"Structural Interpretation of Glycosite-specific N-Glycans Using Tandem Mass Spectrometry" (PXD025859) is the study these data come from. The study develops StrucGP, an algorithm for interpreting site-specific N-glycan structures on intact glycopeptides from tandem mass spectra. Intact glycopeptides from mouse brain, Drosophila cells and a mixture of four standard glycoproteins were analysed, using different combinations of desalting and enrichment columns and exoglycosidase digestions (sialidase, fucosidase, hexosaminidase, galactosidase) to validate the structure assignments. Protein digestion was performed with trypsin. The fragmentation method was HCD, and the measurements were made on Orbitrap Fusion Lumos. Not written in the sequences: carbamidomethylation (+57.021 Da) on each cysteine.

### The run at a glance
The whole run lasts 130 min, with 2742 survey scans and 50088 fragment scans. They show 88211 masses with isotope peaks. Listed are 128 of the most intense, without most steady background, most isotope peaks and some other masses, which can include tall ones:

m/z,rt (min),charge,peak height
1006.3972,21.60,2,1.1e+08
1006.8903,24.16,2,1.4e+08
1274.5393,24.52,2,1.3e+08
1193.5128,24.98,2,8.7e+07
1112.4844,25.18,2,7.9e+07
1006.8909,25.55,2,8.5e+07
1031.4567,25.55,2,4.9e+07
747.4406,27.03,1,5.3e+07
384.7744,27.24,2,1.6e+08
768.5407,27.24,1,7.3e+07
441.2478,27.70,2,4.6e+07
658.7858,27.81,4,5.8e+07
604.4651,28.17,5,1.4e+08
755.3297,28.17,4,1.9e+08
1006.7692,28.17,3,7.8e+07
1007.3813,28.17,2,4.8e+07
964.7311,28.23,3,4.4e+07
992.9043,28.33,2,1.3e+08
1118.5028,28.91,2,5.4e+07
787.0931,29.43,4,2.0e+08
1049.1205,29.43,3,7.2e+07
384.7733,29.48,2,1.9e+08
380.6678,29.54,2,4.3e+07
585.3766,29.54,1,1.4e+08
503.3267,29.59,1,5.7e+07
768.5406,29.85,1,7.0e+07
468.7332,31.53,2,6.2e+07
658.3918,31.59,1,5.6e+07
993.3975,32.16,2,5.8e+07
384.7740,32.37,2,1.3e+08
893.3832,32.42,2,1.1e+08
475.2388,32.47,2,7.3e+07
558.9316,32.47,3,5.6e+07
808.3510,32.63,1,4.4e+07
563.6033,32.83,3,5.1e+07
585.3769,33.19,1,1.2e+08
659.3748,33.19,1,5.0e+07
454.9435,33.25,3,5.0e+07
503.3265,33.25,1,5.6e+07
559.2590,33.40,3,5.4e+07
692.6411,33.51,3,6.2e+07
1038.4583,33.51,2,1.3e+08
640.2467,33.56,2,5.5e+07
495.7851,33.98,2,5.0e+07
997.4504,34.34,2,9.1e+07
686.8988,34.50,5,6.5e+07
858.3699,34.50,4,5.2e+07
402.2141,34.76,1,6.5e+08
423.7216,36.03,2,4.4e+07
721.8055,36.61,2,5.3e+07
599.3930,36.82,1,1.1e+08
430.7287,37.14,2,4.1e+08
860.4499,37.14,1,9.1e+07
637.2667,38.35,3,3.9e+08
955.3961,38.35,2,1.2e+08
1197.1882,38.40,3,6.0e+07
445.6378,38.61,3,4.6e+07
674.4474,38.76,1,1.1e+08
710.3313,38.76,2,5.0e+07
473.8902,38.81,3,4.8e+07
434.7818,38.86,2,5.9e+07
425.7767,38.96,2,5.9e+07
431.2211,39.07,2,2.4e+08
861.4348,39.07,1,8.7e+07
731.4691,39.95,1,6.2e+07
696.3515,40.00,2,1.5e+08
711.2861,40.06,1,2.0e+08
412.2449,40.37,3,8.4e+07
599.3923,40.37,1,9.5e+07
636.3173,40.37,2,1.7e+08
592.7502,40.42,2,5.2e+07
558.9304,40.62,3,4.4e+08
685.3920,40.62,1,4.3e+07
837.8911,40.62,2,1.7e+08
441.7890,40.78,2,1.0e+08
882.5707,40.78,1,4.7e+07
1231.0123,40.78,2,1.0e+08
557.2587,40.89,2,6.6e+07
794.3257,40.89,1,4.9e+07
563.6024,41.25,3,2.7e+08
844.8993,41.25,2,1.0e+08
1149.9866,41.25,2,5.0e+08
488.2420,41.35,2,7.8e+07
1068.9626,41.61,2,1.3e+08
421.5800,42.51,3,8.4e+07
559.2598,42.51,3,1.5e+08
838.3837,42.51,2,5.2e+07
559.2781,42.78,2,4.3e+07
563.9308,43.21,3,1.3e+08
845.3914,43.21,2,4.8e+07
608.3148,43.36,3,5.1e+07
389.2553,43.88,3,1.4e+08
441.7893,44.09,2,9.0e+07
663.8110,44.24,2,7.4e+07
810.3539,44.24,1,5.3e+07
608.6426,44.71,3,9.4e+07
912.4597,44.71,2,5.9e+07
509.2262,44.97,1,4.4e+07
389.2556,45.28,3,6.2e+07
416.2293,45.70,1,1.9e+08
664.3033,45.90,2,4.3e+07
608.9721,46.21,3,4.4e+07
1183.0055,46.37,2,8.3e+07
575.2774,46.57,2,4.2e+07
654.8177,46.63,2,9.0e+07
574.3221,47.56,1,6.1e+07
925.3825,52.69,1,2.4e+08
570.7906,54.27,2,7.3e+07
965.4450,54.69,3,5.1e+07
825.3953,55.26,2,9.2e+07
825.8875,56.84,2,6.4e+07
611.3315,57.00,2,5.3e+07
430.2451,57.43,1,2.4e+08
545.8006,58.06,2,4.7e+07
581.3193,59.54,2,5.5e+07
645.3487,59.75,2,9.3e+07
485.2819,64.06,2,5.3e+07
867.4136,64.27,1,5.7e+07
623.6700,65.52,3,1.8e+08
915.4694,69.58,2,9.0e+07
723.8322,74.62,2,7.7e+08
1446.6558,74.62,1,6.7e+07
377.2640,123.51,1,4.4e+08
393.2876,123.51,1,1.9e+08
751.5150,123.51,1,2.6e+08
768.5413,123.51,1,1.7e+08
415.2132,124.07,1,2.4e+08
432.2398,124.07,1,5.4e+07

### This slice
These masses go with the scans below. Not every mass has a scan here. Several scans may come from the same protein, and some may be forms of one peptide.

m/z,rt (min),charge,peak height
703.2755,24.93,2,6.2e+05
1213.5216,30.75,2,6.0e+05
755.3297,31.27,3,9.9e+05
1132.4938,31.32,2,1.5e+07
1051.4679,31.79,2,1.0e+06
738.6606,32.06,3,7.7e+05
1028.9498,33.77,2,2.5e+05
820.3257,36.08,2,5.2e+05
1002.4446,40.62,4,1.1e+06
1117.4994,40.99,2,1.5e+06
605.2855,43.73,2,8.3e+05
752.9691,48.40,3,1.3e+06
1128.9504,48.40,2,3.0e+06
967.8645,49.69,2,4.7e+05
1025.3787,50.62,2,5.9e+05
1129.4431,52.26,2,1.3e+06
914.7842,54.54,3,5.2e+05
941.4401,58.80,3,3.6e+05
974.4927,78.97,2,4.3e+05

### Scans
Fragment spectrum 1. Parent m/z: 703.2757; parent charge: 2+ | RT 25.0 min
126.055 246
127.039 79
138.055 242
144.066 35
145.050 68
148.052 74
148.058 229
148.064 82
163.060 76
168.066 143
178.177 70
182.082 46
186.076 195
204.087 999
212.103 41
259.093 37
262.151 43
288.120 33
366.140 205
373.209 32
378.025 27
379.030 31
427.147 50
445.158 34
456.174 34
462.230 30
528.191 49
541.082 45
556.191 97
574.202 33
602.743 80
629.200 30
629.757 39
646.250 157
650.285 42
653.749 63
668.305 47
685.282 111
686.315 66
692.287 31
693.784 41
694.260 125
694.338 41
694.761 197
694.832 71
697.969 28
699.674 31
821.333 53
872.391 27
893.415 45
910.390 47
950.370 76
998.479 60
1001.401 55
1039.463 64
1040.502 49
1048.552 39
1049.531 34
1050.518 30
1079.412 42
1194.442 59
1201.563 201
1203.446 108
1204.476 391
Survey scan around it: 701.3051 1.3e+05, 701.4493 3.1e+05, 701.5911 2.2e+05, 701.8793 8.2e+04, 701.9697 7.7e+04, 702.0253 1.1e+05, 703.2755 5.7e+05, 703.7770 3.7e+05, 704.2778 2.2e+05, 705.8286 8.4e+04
Likeliest peptide: NPDEEEDDAESR
Estimated confidence: highly likely, 90%
Ion assignments: y2 = 262.151, y4 = 462.230, y6 = 692.287, y7 = 821.333, y8 = 950.370, y9 = 1079.412, y10 = 1194.442, y11^2 = 646.250, b2 = 212.103, b4 = 456.174, parent-17^2 = 694.761

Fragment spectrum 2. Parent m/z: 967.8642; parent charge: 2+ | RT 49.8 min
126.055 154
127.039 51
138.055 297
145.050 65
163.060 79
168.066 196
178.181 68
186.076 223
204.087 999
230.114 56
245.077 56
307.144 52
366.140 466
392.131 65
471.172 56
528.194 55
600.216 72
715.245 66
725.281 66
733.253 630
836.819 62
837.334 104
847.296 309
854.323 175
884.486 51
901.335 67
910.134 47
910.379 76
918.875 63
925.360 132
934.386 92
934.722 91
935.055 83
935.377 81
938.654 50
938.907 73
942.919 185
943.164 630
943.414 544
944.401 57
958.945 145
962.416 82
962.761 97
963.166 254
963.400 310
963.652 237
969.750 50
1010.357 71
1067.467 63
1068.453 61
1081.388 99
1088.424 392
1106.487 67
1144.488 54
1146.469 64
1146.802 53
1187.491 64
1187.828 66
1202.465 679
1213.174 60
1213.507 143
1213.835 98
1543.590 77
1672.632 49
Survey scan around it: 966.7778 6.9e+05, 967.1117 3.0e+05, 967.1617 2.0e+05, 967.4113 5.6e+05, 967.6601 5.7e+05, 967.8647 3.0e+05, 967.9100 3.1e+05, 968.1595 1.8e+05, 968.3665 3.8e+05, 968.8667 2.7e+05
Likeliest peptide: RAS(+79.97)VCAEAYNPDEEED
Estimated confidence: almost certain, 99%
Ion assignments: y3 = 392.131, y6 = 733.253, y7 = 847.296, y8 = 1010.357, y9 = 1081.388, b6 = 725.281, b7 = 854.323, b8 = 925.360, b9 = 1088.424, b10 = 1202.465, b13 = 1543.590, b14 = 1672.632, b14^2 = 836.819, b15^2 = 901.335, y2-18 = 245.077, y6-18 = 715.245, parent-98^2 = 918.875, internal PDEE = 471.172, internal PDEEE = 600.216

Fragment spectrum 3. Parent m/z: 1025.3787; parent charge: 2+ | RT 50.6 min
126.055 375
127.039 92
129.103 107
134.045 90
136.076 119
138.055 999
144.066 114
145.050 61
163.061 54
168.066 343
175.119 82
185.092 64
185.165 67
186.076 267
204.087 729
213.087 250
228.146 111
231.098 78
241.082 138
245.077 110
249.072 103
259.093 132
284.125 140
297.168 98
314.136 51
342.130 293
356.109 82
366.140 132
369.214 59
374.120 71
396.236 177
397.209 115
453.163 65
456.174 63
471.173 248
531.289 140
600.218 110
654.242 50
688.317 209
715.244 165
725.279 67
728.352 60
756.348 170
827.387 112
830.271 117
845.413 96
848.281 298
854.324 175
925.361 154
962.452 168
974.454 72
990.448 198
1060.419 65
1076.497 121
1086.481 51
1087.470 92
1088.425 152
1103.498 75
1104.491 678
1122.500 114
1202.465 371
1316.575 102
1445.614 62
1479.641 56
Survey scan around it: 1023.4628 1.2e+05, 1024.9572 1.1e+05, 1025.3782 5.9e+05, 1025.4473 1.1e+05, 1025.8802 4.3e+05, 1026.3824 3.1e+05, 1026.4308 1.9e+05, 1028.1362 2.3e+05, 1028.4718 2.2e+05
Compared with scan 2, the neutral mass is about 115.03 Da heavier. The peaks in common include that scan's b6, b7, b8, b9 and b10. Shifted by that mass: scan 2's y6 to 848.281 (y7 here).
Likeliest peptide: RAS(+79.97)VCAEAYNPDEEEDD
Estimated confidence: almost certain, 99%
Ion assignments: y1 = 134.045, y2 = 249.072, y7 = 848.281, b2 = 228.146, b5 = 654.242, b6 = 725.279, b7 = 854.324, b8 = 925.361, b9 = 1088.425, b10 = 1202.465, y7-18 = 830.271, b3-98 = 297.168, b4-98 = 396.236, b7-98 = 756.348, b8-98 = 827.387, b9-98 = 990.448, b10-98 = 1104.491, b12-98 = 1316.575, b13-98 = 1445.614, internal PDE = 342.130, internal DEE-18 = 356.109, internal DEE = 374.120, internal NPDE = 456.174, internal PDEE = 471.173, internal PDEEE = 600.218, internal PDEEED = 715.244, imm Y = 136.076

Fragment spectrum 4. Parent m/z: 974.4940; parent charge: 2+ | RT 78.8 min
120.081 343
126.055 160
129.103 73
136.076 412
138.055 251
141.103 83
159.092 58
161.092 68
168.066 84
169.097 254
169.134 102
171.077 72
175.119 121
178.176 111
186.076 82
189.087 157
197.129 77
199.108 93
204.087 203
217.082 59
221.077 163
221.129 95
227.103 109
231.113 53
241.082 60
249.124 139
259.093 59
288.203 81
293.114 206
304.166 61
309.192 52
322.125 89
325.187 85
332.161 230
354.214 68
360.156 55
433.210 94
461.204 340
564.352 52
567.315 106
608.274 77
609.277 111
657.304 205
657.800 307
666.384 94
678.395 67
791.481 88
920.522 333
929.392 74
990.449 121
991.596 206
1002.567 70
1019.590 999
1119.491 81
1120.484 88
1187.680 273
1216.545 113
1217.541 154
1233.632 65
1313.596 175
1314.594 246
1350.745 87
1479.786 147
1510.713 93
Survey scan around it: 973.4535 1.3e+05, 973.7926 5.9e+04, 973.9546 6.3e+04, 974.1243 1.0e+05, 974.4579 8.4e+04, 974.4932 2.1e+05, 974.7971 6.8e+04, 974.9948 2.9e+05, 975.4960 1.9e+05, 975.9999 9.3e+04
Likeliest peptide: KGPAPLNLEVPAYEFTSD
Estimated confidence: almost certain, 99%
Ion assignments: y2 = 221.077, y3 = 322.125, y8 = 929.392, b4 = 354.214, b6 = 564.352, b7 = 678.395, b8 = 791.481, b9 = 920.522, b10 = 1019.590, b12 = 1187.680, b13 = 1350.745, b14 = 1479.786, b2-17 = 169.097, b10-17 = 1002.567, a10 = 991.596, internal PLN = 325.187, internal PAY = 332.161, internal PAYE = 461.204, internal PLNLE = 567.315, internal PAYEF = 608.274, internal PLNLEV = 666.384, imm F = 120.081, imm Y = 136.076

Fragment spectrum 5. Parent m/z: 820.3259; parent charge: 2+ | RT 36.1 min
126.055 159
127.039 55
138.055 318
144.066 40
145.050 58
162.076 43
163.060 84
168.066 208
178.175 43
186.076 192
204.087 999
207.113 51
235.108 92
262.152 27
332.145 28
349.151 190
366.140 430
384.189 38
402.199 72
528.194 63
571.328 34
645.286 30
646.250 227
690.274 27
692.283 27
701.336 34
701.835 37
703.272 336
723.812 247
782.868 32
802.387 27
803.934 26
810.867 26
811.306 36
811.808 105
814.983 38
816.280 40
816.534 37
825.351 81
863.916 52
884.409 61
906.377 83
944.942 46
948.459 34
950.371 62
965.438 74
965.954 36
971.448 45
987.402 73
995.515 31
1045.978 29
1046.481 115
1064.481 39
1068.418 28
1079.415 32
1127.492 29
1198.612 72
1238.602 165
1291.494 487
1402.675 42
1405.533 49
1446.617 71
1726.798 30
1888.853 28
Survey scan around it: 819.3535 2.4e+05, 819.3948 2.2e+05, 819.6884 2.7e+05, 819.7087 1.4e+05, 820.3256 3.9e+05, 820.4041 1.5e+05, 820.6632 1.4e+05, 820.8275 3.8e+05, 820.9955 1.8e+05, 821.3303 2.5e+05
Compared with scan 1, the neutral mass is about 234.10 Da heavier. Shared peaks include that scan's y2, y6, y8, y9 and y11^2. Shifted by that mass: that scan's b4 to 690.274 (b6 here).
Likeliest peptide: AYNPDEEEDDAESR
Estimated confidence: more likely than not, 80%
Ion assignments: y2 = 262.152, y6 = 692.283, y8 = 950.371, y9 = 1079.415, y11 = 1291.494, y11^2 = 646.250, y12 = 1405.533, y12^2 = 703.272, b2 = 235.108, b3 = 349.151, b6 = 690.274, a2 = 207.113, parent-17^2 = 811.808

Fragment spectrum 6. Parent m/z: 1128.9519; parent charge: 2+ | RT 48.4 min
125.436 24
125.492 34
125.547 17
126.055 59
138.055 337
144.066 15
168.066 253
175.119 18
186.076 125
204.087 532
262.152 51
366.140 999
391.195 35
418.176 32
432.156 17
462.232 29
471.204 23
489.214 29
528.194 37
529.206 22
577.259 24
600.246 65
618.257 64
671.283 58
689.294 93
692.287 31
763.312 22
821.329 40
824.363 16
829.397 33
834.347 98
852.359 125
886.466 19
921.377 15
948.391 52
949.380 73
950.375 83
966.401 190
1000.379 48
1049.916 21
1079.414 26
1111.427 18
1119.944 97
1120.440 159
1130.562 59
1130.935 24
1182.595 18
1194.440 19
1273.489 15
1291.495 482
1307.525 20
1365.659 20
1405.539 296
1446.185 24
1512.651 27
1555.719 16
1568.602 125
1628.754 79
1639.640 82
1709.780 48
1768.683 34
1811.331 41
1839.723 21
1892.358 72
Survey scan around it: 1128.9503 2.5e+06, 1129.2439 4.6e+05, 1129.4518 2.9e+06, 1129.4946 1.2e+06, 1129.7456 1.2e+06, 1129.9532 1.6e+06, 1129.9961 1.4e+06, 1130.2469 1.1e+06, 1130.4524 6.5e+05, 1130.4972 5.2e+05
Compared with scan 1, the neutral mass is about 851.35 Da heavier. Recurring here: scan 1's y2, y4, y6, y7, y8, y9 and y10. Shifted by that mass: scan 1's b4 to 1307.525 (b12 here).
Likeliest peptide: ASVCAEAYNPDEEEDDAESR
Estimated confidence: almost certain, 99%
Ion assignments: y1 = 175.119, y2 = 262.152, y3 = 391.195, y4 = 462.232, y5 = 577.259, y6 = 692.287, y7 = 821.329, y8 = 950.375, y9 = 1079.414, y10 = 1194.440, y11 = 1291.495, y12 = 1405.539, y13 = 1568.602, y14 = 1639.640, y15 = 1768.683, y16 = 1839.723, y17^2 = 1000.379, y18^2 = 1049.916, b4 = 418.176, b5 = 489.214, b6 = 618.257, b7 = 689.294, b8 = 852.359, b9 = 966.401, b12 = 1307.525, y11-18 = 1273.489, b5-18 = 471.204, b6-18 = 600.246, b7-18 = 671.283, b8-18 = 834.347, b9-18 = 948.391, b9-17 = 949.380, a8 = 824.363, parent-18^2 = 1119.944, parent-17^2 = 1120.440, internal CAEA = 432.156

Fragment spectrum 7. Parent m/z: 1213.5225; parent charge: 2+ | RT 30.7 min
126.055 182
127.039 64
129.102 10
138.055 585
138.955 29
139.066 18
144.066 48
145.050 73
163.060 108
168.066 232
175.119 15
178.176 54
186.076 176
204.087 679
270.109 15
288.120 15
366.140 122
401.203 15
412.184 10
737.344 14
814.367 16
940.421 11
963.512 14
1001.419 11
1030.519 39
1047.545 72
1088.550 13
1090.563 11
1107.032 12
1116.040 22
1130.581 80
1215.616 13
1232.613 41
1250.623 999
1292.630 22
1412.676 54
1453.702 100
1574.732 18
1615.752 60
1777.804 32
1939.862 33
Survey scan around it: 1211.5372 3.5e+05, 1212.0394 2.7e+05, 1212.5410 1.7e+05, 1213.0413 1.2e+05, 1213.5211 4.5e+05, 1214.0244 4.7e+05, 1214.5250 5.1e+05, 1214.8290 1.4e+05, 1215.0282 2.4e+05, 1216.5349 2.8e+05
Likeliest peptide: GTEILGNSTR with an N-glycan of about 1378 Da, composition not settled
Estimated confidence: highly likely, 90%
Ion assignments: y1 = 175.119, b3 = 288.120, b4 = 401.203, b3-18 = 270.109, HexNAc fragment = 138.055, HexNAc fragment = 144.066, HexNAc-2H2O = 168.066, HexNAc-H2O = 186.076, HexNAc = 204.087, HexHexNAc = 366.140, Y0 = 1047.545, Y1 = 1250.623, Y2 = 1453.702, Y3 = 1615.752, Y4 = 1777.804, Y5 = 1939.862

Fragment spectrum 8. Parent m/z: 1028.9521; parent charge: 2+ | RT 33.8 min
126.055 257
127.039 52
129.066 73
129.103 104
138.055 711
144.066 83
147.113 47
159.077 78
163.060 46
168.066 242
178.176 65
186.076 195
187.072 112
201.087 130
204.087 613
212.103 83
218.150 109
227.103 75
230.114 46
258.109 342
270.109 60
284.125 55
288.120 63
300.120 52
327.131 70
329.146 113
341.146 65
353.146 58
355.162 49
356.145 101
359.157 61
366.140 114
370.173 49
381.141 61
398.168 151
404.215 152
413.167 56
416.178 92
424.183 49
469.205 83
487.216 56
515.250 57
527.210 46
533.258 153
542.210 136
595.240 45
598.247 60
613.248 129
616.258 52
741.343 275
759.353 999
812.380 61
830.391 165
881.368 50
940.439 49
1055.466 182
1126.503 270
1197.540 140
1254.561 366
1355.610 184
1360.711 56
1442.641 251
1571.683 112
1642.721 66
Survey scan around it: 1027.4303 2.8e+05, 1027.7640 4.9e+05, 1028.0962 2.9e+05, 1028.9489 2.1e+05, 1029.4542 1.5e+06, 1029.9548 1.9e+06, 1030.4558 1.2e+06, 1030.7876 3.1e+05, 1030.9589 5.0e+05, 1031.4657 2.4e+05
Likeliest peptide: no peptide assigned

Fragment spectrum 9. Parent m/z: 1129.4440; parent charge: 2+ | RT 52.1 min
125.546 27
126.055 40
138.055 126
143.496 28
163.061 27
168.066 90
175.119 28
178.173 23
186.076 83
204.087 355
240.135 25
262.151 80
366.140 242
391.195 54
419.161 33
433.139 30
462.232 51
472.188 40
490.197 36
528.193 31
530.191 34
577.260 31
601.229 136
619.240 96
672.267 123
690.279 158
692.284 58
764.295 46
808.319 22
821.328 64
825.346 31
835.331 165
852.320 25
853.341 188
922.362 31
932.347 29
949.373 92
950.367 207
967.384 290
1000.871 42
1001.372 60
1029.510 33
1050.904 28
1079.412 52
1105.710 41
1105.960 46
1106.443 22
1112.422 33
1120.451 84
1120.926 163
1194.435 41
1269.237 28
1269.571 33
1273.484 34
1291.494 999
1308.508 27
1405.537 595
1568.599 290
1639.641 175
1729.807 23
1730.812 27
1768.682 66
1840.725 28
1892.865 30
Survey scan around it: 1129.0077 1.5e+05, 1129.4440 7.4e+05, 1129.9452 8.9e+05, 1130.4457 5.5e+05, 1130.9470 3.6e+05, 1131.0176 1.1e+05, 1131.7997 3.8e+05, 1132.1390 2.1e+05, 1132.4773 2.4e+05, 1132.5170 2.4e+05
Likeliest peptide: no peptide assigned

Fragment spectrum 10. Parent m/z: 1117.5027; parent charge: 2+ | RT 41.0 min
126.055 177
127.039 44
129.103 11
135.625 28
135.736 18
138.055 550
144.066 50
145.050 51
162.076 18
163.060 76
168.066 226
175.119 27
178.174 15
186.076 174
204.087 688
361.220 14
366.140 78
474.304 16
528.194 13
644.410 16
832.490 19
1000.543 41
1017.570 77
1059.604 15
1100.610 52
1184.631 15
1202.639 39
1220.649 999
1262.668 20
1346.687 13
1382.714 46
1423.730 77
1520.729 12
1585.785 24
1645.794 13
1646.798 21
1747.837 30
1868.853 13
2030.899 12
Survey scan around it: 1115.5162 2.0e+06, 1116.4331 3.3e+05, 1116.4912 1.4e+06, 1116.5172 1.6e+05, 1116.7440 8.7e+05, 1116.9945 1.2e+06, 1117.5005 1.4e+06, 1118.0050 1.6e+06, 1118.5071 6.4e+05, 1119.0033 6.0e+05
Likeliest peptide: AN(+1216.42)STGILSVR
Estimated confidence: highly likely, 90%
Ion assignments: y1 = 175.119, y3 = 361.220, y4 = 474.304, y6 = 644.410, y8 = 832.490, HexNAc fragment = 138.055, HexNAc fragment = 144.066, HexNAc-2H2O = 168.066, HexNAc-H2O = 186.076, HexNAc = 204.087, HexHexNAc = 366.140, Hex2HexNAc = 528.194, Y0 = 1017.570, Y1 = 1220.649, Y2 = 1423.730, Y3 = 1585.785, Y4 = 1747.837

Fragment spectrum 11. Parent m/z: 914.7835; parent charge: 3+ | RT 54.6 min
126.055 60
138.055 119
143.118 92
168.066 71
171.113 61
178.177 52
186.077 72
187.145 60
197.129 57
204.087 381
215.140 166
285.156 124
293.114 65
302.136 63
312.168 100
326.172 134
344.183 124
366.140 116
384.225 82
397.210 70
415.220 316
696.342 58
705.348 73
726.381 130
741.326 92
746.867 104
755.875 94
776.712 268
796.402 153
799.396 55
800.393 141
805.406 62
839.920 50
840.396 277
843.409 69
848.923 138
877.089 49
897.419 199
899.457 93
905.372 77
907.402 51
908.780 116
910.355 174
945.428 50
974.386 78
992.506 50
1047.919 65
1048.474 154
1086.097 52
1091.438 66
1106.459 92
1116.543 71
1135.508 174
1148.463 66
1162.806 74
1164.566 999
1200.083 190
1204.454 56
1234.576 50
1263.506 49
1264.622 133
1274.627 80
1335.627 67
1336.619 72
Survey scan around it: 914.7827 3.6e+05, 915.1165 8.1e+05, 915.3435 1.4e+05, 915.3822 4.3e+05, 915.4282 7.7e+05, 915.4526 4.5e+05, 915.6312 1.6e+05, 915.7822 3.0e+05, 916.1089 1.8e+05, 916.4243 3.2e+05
Likeliest peptide: LTEAPSCSVSISHVGPIADSSPAASSSK
Estimated confidence: highly likely, 90%
Ion assignments: y14 = 1274.627, y16^2 = 755.875, y17^2 = 799.396, y19^2 = 899.457, y21^2 = 992.506, y24^2 = 1164.566, y25^2 = 1200.083, y25^3 = 800.393, y26^3 = 843.409, y27^3 = 877.089, b2 = 215.140, b3 = 344.183, b4 = 415.220, b2-18 = 197.129, b3-18 = 326.172, b4-18 = 397.210, b7-18 = 741.326, a2 = 187.145, parent-18^3 = 908.780, internal TEA = 302.136

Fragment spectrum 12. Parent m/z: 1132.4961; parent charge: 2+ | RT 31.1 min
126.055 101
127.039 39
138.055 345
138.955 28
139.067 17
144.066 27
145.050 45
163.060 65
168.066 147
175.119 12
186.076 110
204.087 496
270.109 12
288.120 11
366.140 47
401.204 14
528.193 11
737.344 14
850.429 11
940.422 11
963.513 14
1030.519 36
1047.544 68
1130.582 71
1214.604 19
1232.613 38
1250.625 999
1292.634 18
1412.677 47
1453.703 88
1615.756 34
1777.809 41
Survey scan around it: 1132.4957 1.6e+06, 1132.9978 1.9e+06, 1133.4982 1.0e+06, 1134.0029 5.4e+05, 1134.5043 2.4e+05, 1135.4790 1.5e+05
Likeliest peptide: GTEILGNSTR, glycosylated (about 1216 Da of glycan, composition uncertain)
Estimated confidence: highly likely, 90%
Ion assignments: y1 = 175.119, b3 = 288.120, b4 = 401.204, b3-18 = 270.109, HexNAc fragment = 138.055, HexNAc fragment = 144.066, HexNAc-2H2O = 168.066, HexNAc-H2O = 186.076, HexNAc = 204.087, HexHexNAc = 366.140, Hex2HexNAc = 528.193, Y0 = 1047.544, Y1 = 1250.625, Y2 = 1453.703, Y3 = 1615.756, Y4 = 1777.809

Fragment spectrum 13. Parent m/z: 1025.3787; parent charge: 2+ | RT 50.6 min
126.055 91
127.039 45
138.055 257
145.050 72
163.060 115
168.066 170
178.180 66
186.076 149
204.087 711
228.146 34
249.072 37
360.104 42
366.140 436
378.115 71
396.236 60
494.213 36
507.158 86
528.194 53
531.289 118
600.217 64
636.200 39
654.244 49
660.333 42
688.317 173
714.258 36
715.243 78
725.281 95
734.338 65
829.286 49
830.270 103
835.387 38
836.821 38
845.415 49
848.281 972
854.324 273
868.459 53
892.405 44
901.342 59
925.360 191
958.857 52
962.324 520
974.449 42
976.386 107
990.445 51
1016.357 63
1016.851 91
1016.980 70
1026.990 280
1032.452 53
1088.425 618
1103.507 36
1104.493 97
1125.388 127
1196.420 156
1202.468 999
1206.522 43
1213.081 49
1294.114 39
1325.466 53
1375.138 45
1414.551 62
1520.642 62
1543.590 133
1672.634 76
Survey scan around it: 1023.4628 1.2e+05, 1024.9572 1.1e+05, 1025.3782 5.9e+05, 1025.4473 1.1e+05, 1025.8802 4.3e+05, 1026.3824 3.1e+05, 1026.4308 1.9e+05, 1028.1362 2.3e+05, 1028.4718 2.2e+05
The same precursor as scan 3 and at about the same time. Recurring here: that scan's b5, b6, b7, b8, b9, b10, y2 and y7.
Likeliest peptide: RAS(+79.97)VCAEAYNPDEEEDD
Estimated confidence: almost certain, 99%
Ion assignments: y2 = 249.072, y3 = 378.115, y4 = 507.158, y5 = 636.200, y7 = 848.281, y8 = 962.324, y9 = 1125.388, y10 = 1196.420, y11 = 1325.466, b2 = 228.146, b4 = 494.213, b5 = 654.244, b6 = 725.281, b7 = 854.324, b8 = 925.360, b9 = 1088.425, b10 = 1202.468, b12 = 1414.551, b13 = 1543.590, b14 = 1672.634, b14^2 = 836.821, b15^2 = 901.342, b16^2 = 958.857, y3-18 = 360.104, y7-18 = 830.270, b4-98 = 396.236, b9-98 = 990.445, b10-98 = 1104.493, parent-98^2 = 976.386, internal PDEEE = 600.217, internal PDEEED = 715.243

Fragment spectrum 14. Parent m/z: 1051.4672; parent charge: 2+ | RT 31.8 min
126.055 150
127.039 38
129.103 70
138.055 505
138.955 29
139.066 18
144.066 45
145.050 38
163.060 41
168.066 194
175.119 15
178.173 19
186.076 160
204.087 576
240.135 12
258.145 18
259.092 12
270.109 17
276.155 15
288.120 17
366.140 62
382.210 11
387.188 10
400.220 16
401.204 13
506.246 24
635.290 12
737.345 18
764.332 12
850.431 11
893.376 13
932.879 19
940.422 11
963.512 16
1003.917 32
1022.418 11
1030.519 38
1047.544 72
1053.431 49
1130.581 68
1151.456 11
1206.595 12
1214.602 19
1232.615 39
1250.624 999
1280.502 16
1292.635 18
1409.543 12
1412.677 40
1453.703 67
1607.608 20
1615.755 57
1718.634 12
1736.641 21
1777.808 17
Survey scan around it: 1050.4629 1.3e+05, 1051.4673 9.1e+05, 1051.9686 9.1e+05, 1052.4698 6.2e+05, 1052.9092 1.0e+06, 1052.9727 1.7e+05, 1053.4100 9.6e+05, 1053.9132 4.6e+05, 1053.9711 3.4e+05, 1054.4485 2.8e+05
Likeliest peptide: GTEILGN(+1054.37)STR
Estimated confidence: highly likely, 90%
Ion assignments: y1 = 175.119, b3 = 288.120, b4 = 401.204, b3-18 = 270.109, HexNAc fragment = 138.055, HexNAc fragment = 144.066, HexNAc-2H2O = 168.066, HexNAc-H2O = 186.076, HexNAc = 204.087, HexHexNAc = 366.140, Y0 = 1047.544, Y1 = 1250.624, Y2 = 1453.703, Y3 = 1615.755, Y4 = 1777.808

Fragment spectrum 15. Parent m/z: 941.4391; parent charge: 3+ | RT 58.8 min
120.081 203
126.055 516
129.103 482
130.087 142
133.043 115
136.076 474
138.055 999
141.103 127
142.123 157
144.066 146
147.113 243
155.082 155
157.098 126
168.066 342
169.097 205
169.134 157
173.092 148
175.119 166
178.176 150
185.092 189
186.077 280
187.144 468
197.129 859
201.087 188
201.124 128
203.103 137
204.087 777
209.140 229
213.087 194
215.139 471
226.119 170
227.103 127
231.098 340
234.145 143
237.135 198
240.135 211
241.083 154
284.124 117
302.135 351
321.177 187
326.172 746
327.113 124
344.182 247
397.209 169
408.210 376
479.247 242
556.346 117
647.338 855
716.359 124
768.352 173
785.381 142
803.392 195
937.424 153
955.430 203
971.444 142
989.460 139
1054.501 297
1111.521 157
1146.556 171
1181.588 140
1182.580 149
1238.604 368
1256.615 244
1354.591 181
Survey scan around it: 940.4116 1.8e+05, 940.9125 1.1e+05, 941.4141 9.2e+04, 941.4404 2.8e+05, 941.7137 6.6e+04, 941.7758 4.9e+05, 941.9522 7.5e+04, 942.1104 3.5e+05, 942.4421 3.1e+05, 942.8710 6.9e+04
Relative to scan 11, the neutral mass is about 79.97 Da heavier. Shared peaks include scan 11's b2 and b3. Shifted by that mass: that scan's y14 to 1354.591.
Likeliest peptide: LTEAPSCSVSISHVGPIADSS(+79.97)PAASSSK
Estimated confidence: more likely than not, 80%
Alternative assignments: LTEAPSCSVSISHVGPIADS(+79.97)SPAASSSK (less likely, 5%)
The site of the modification is ambiguous.
Ion assignments for the leading candidate: y1 = 147.113, y2 = 234.145, y3 = 321.177, y4 = 408.210, y5 = 479.247, y7 = 647.338, y14 = 1354.591, b2 = 215.139, b3 = 344.182, y1-18 = 129.103, y1-17 = 130.087, y8-98 = 716.359, y9-98 = 803.392, y11-98 = 989.460, y14-98 = 1256.615, b2-18 = 197.129, b3-18 = 326.172, b4-18 = 397.209, a2 = 187.144, internal PAA = 240.135, internal TEA-18 = 284.124, internal TEA = 302.135, imm C(cam) = 133.043

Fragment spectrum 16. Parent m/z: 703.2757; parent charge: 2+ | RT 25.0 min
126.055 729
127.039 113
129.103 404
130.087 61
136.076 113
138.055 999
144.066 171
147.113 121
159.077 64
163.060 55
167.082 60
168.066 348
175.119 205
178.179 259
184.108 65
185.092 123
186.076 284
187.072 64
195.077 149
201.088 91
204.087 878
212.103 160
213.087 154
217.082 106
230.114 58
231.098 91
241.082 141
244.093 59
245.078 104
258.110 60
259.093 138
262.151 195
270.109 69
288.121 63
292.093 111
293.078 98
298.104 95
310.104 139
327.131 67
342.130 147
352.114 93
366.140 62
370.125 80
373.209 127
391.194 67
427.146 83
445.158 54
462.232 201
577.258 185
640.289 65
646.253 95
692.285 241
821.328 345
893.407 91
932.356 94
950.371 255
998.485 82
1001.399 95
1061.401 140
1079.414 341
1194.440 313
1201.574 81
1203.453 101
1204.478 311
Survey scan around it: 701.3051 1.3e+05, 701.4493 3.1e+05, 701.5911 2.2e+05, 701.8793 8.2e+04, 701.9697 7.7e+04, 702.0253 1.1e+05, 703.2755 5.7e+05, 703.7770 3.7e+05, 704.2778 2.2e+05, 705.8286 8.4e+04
The same precursor as scan 1 and at about the same time. Shared peaks include scan 1's y2, y4, y6, y7, y8, y9, y10 and y11^2.
Likeliest peptide: NPDEEEDDAESR
Estimated confidence: almost certain, 99%
Ion assignments: y1 = 175.119, y2 = 262.151, y3 = 391.194, y4 = 462.232, y5 = 577.258, y6 = 692.285, y7 = 821.328, y8 = 950.371, y9 = 1079.414, y10 = 1194.440, y11^2 = 646.253, b2 = 212.103, b3 = 327.131, y8-18 = 932.356, y9-18 = 1061.401, b2-17 = 195.077, b3-17 = 310.104, a2 = 184.108, internal AES-18 = 270.109, internal AES = 288.121, internal PDE = 342.130

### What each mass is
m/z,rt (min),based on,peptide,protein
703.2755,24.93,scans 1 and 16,NPDEEEDDAESR,Prkar2b
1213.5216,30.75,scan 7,GTEILGNSTR carrying about 1378 Da of N-glycan of unsettled composition,Cntn2
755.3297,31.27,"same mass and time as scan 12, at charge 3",GTEILGNSTR carrying about 1216 Da of N-glycan of unsettled composition,Cntn2
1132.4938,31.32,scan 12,GTEILGNSTR carrying about 1216 Da of N-glycan of unsettled composition,Cntn2
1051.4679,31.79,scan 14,GTEILGN(+1054.37)STR,Cntn2
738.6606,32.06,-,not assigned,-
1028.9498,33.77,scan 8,not assigned,-
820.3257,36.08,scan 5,AYNPDEEEDDAESR (uncertain),"Prkar2b, if the peptide is right"
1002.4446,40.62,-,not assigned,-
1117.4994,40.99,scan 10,AN(+1216.42)STGILSVR,Cntn2
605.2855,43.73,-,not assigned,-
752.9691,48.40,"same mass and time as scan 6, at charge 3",ASVCAEAYNPDEEEDDAESR,Prkar2b
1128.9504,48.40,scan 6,ASVCAEAYNPDEEEDDAESR,Prkar2b
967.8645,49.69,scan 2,RAS(+79.97)VCAEAYNPDEEED,Prkar2b
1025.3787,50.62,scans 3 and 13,RAS(+79.97)VCAEAYNPDEEEDD,Prkar2b
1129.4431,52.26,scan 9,not assigned,-
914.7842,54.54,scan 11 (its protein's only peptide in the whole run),LTEAPSCSVSISHVGPIADSSPAASSSK,Phf24 (rests on one peptide)
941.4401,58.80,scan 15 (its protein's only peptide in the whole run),LTEAPSCSVSISHVGPIADSS(+79.97)PAASSSK (site uncertain),Phf24 (rests on one peptide)
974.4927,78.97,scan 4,KGPAPLNLEVPAYEFTSD,Uqcrfs1

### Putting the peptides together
- Scans 1, 2, 3, 6, 13 and 16: 4 peptides of cAMP-dependent protein kinase type II-beta regulatory subunit (Prkar2b, P31324). These scans cover residues 110-130 of its 416 residues. Scan 5 may belong here too.
- Scans 7, 10, 12 and 14: 2 peptides of Contactin-2 (Cntn2, Q61330). These scans cover residues 457-466 and 499-508 of its 1040 residues.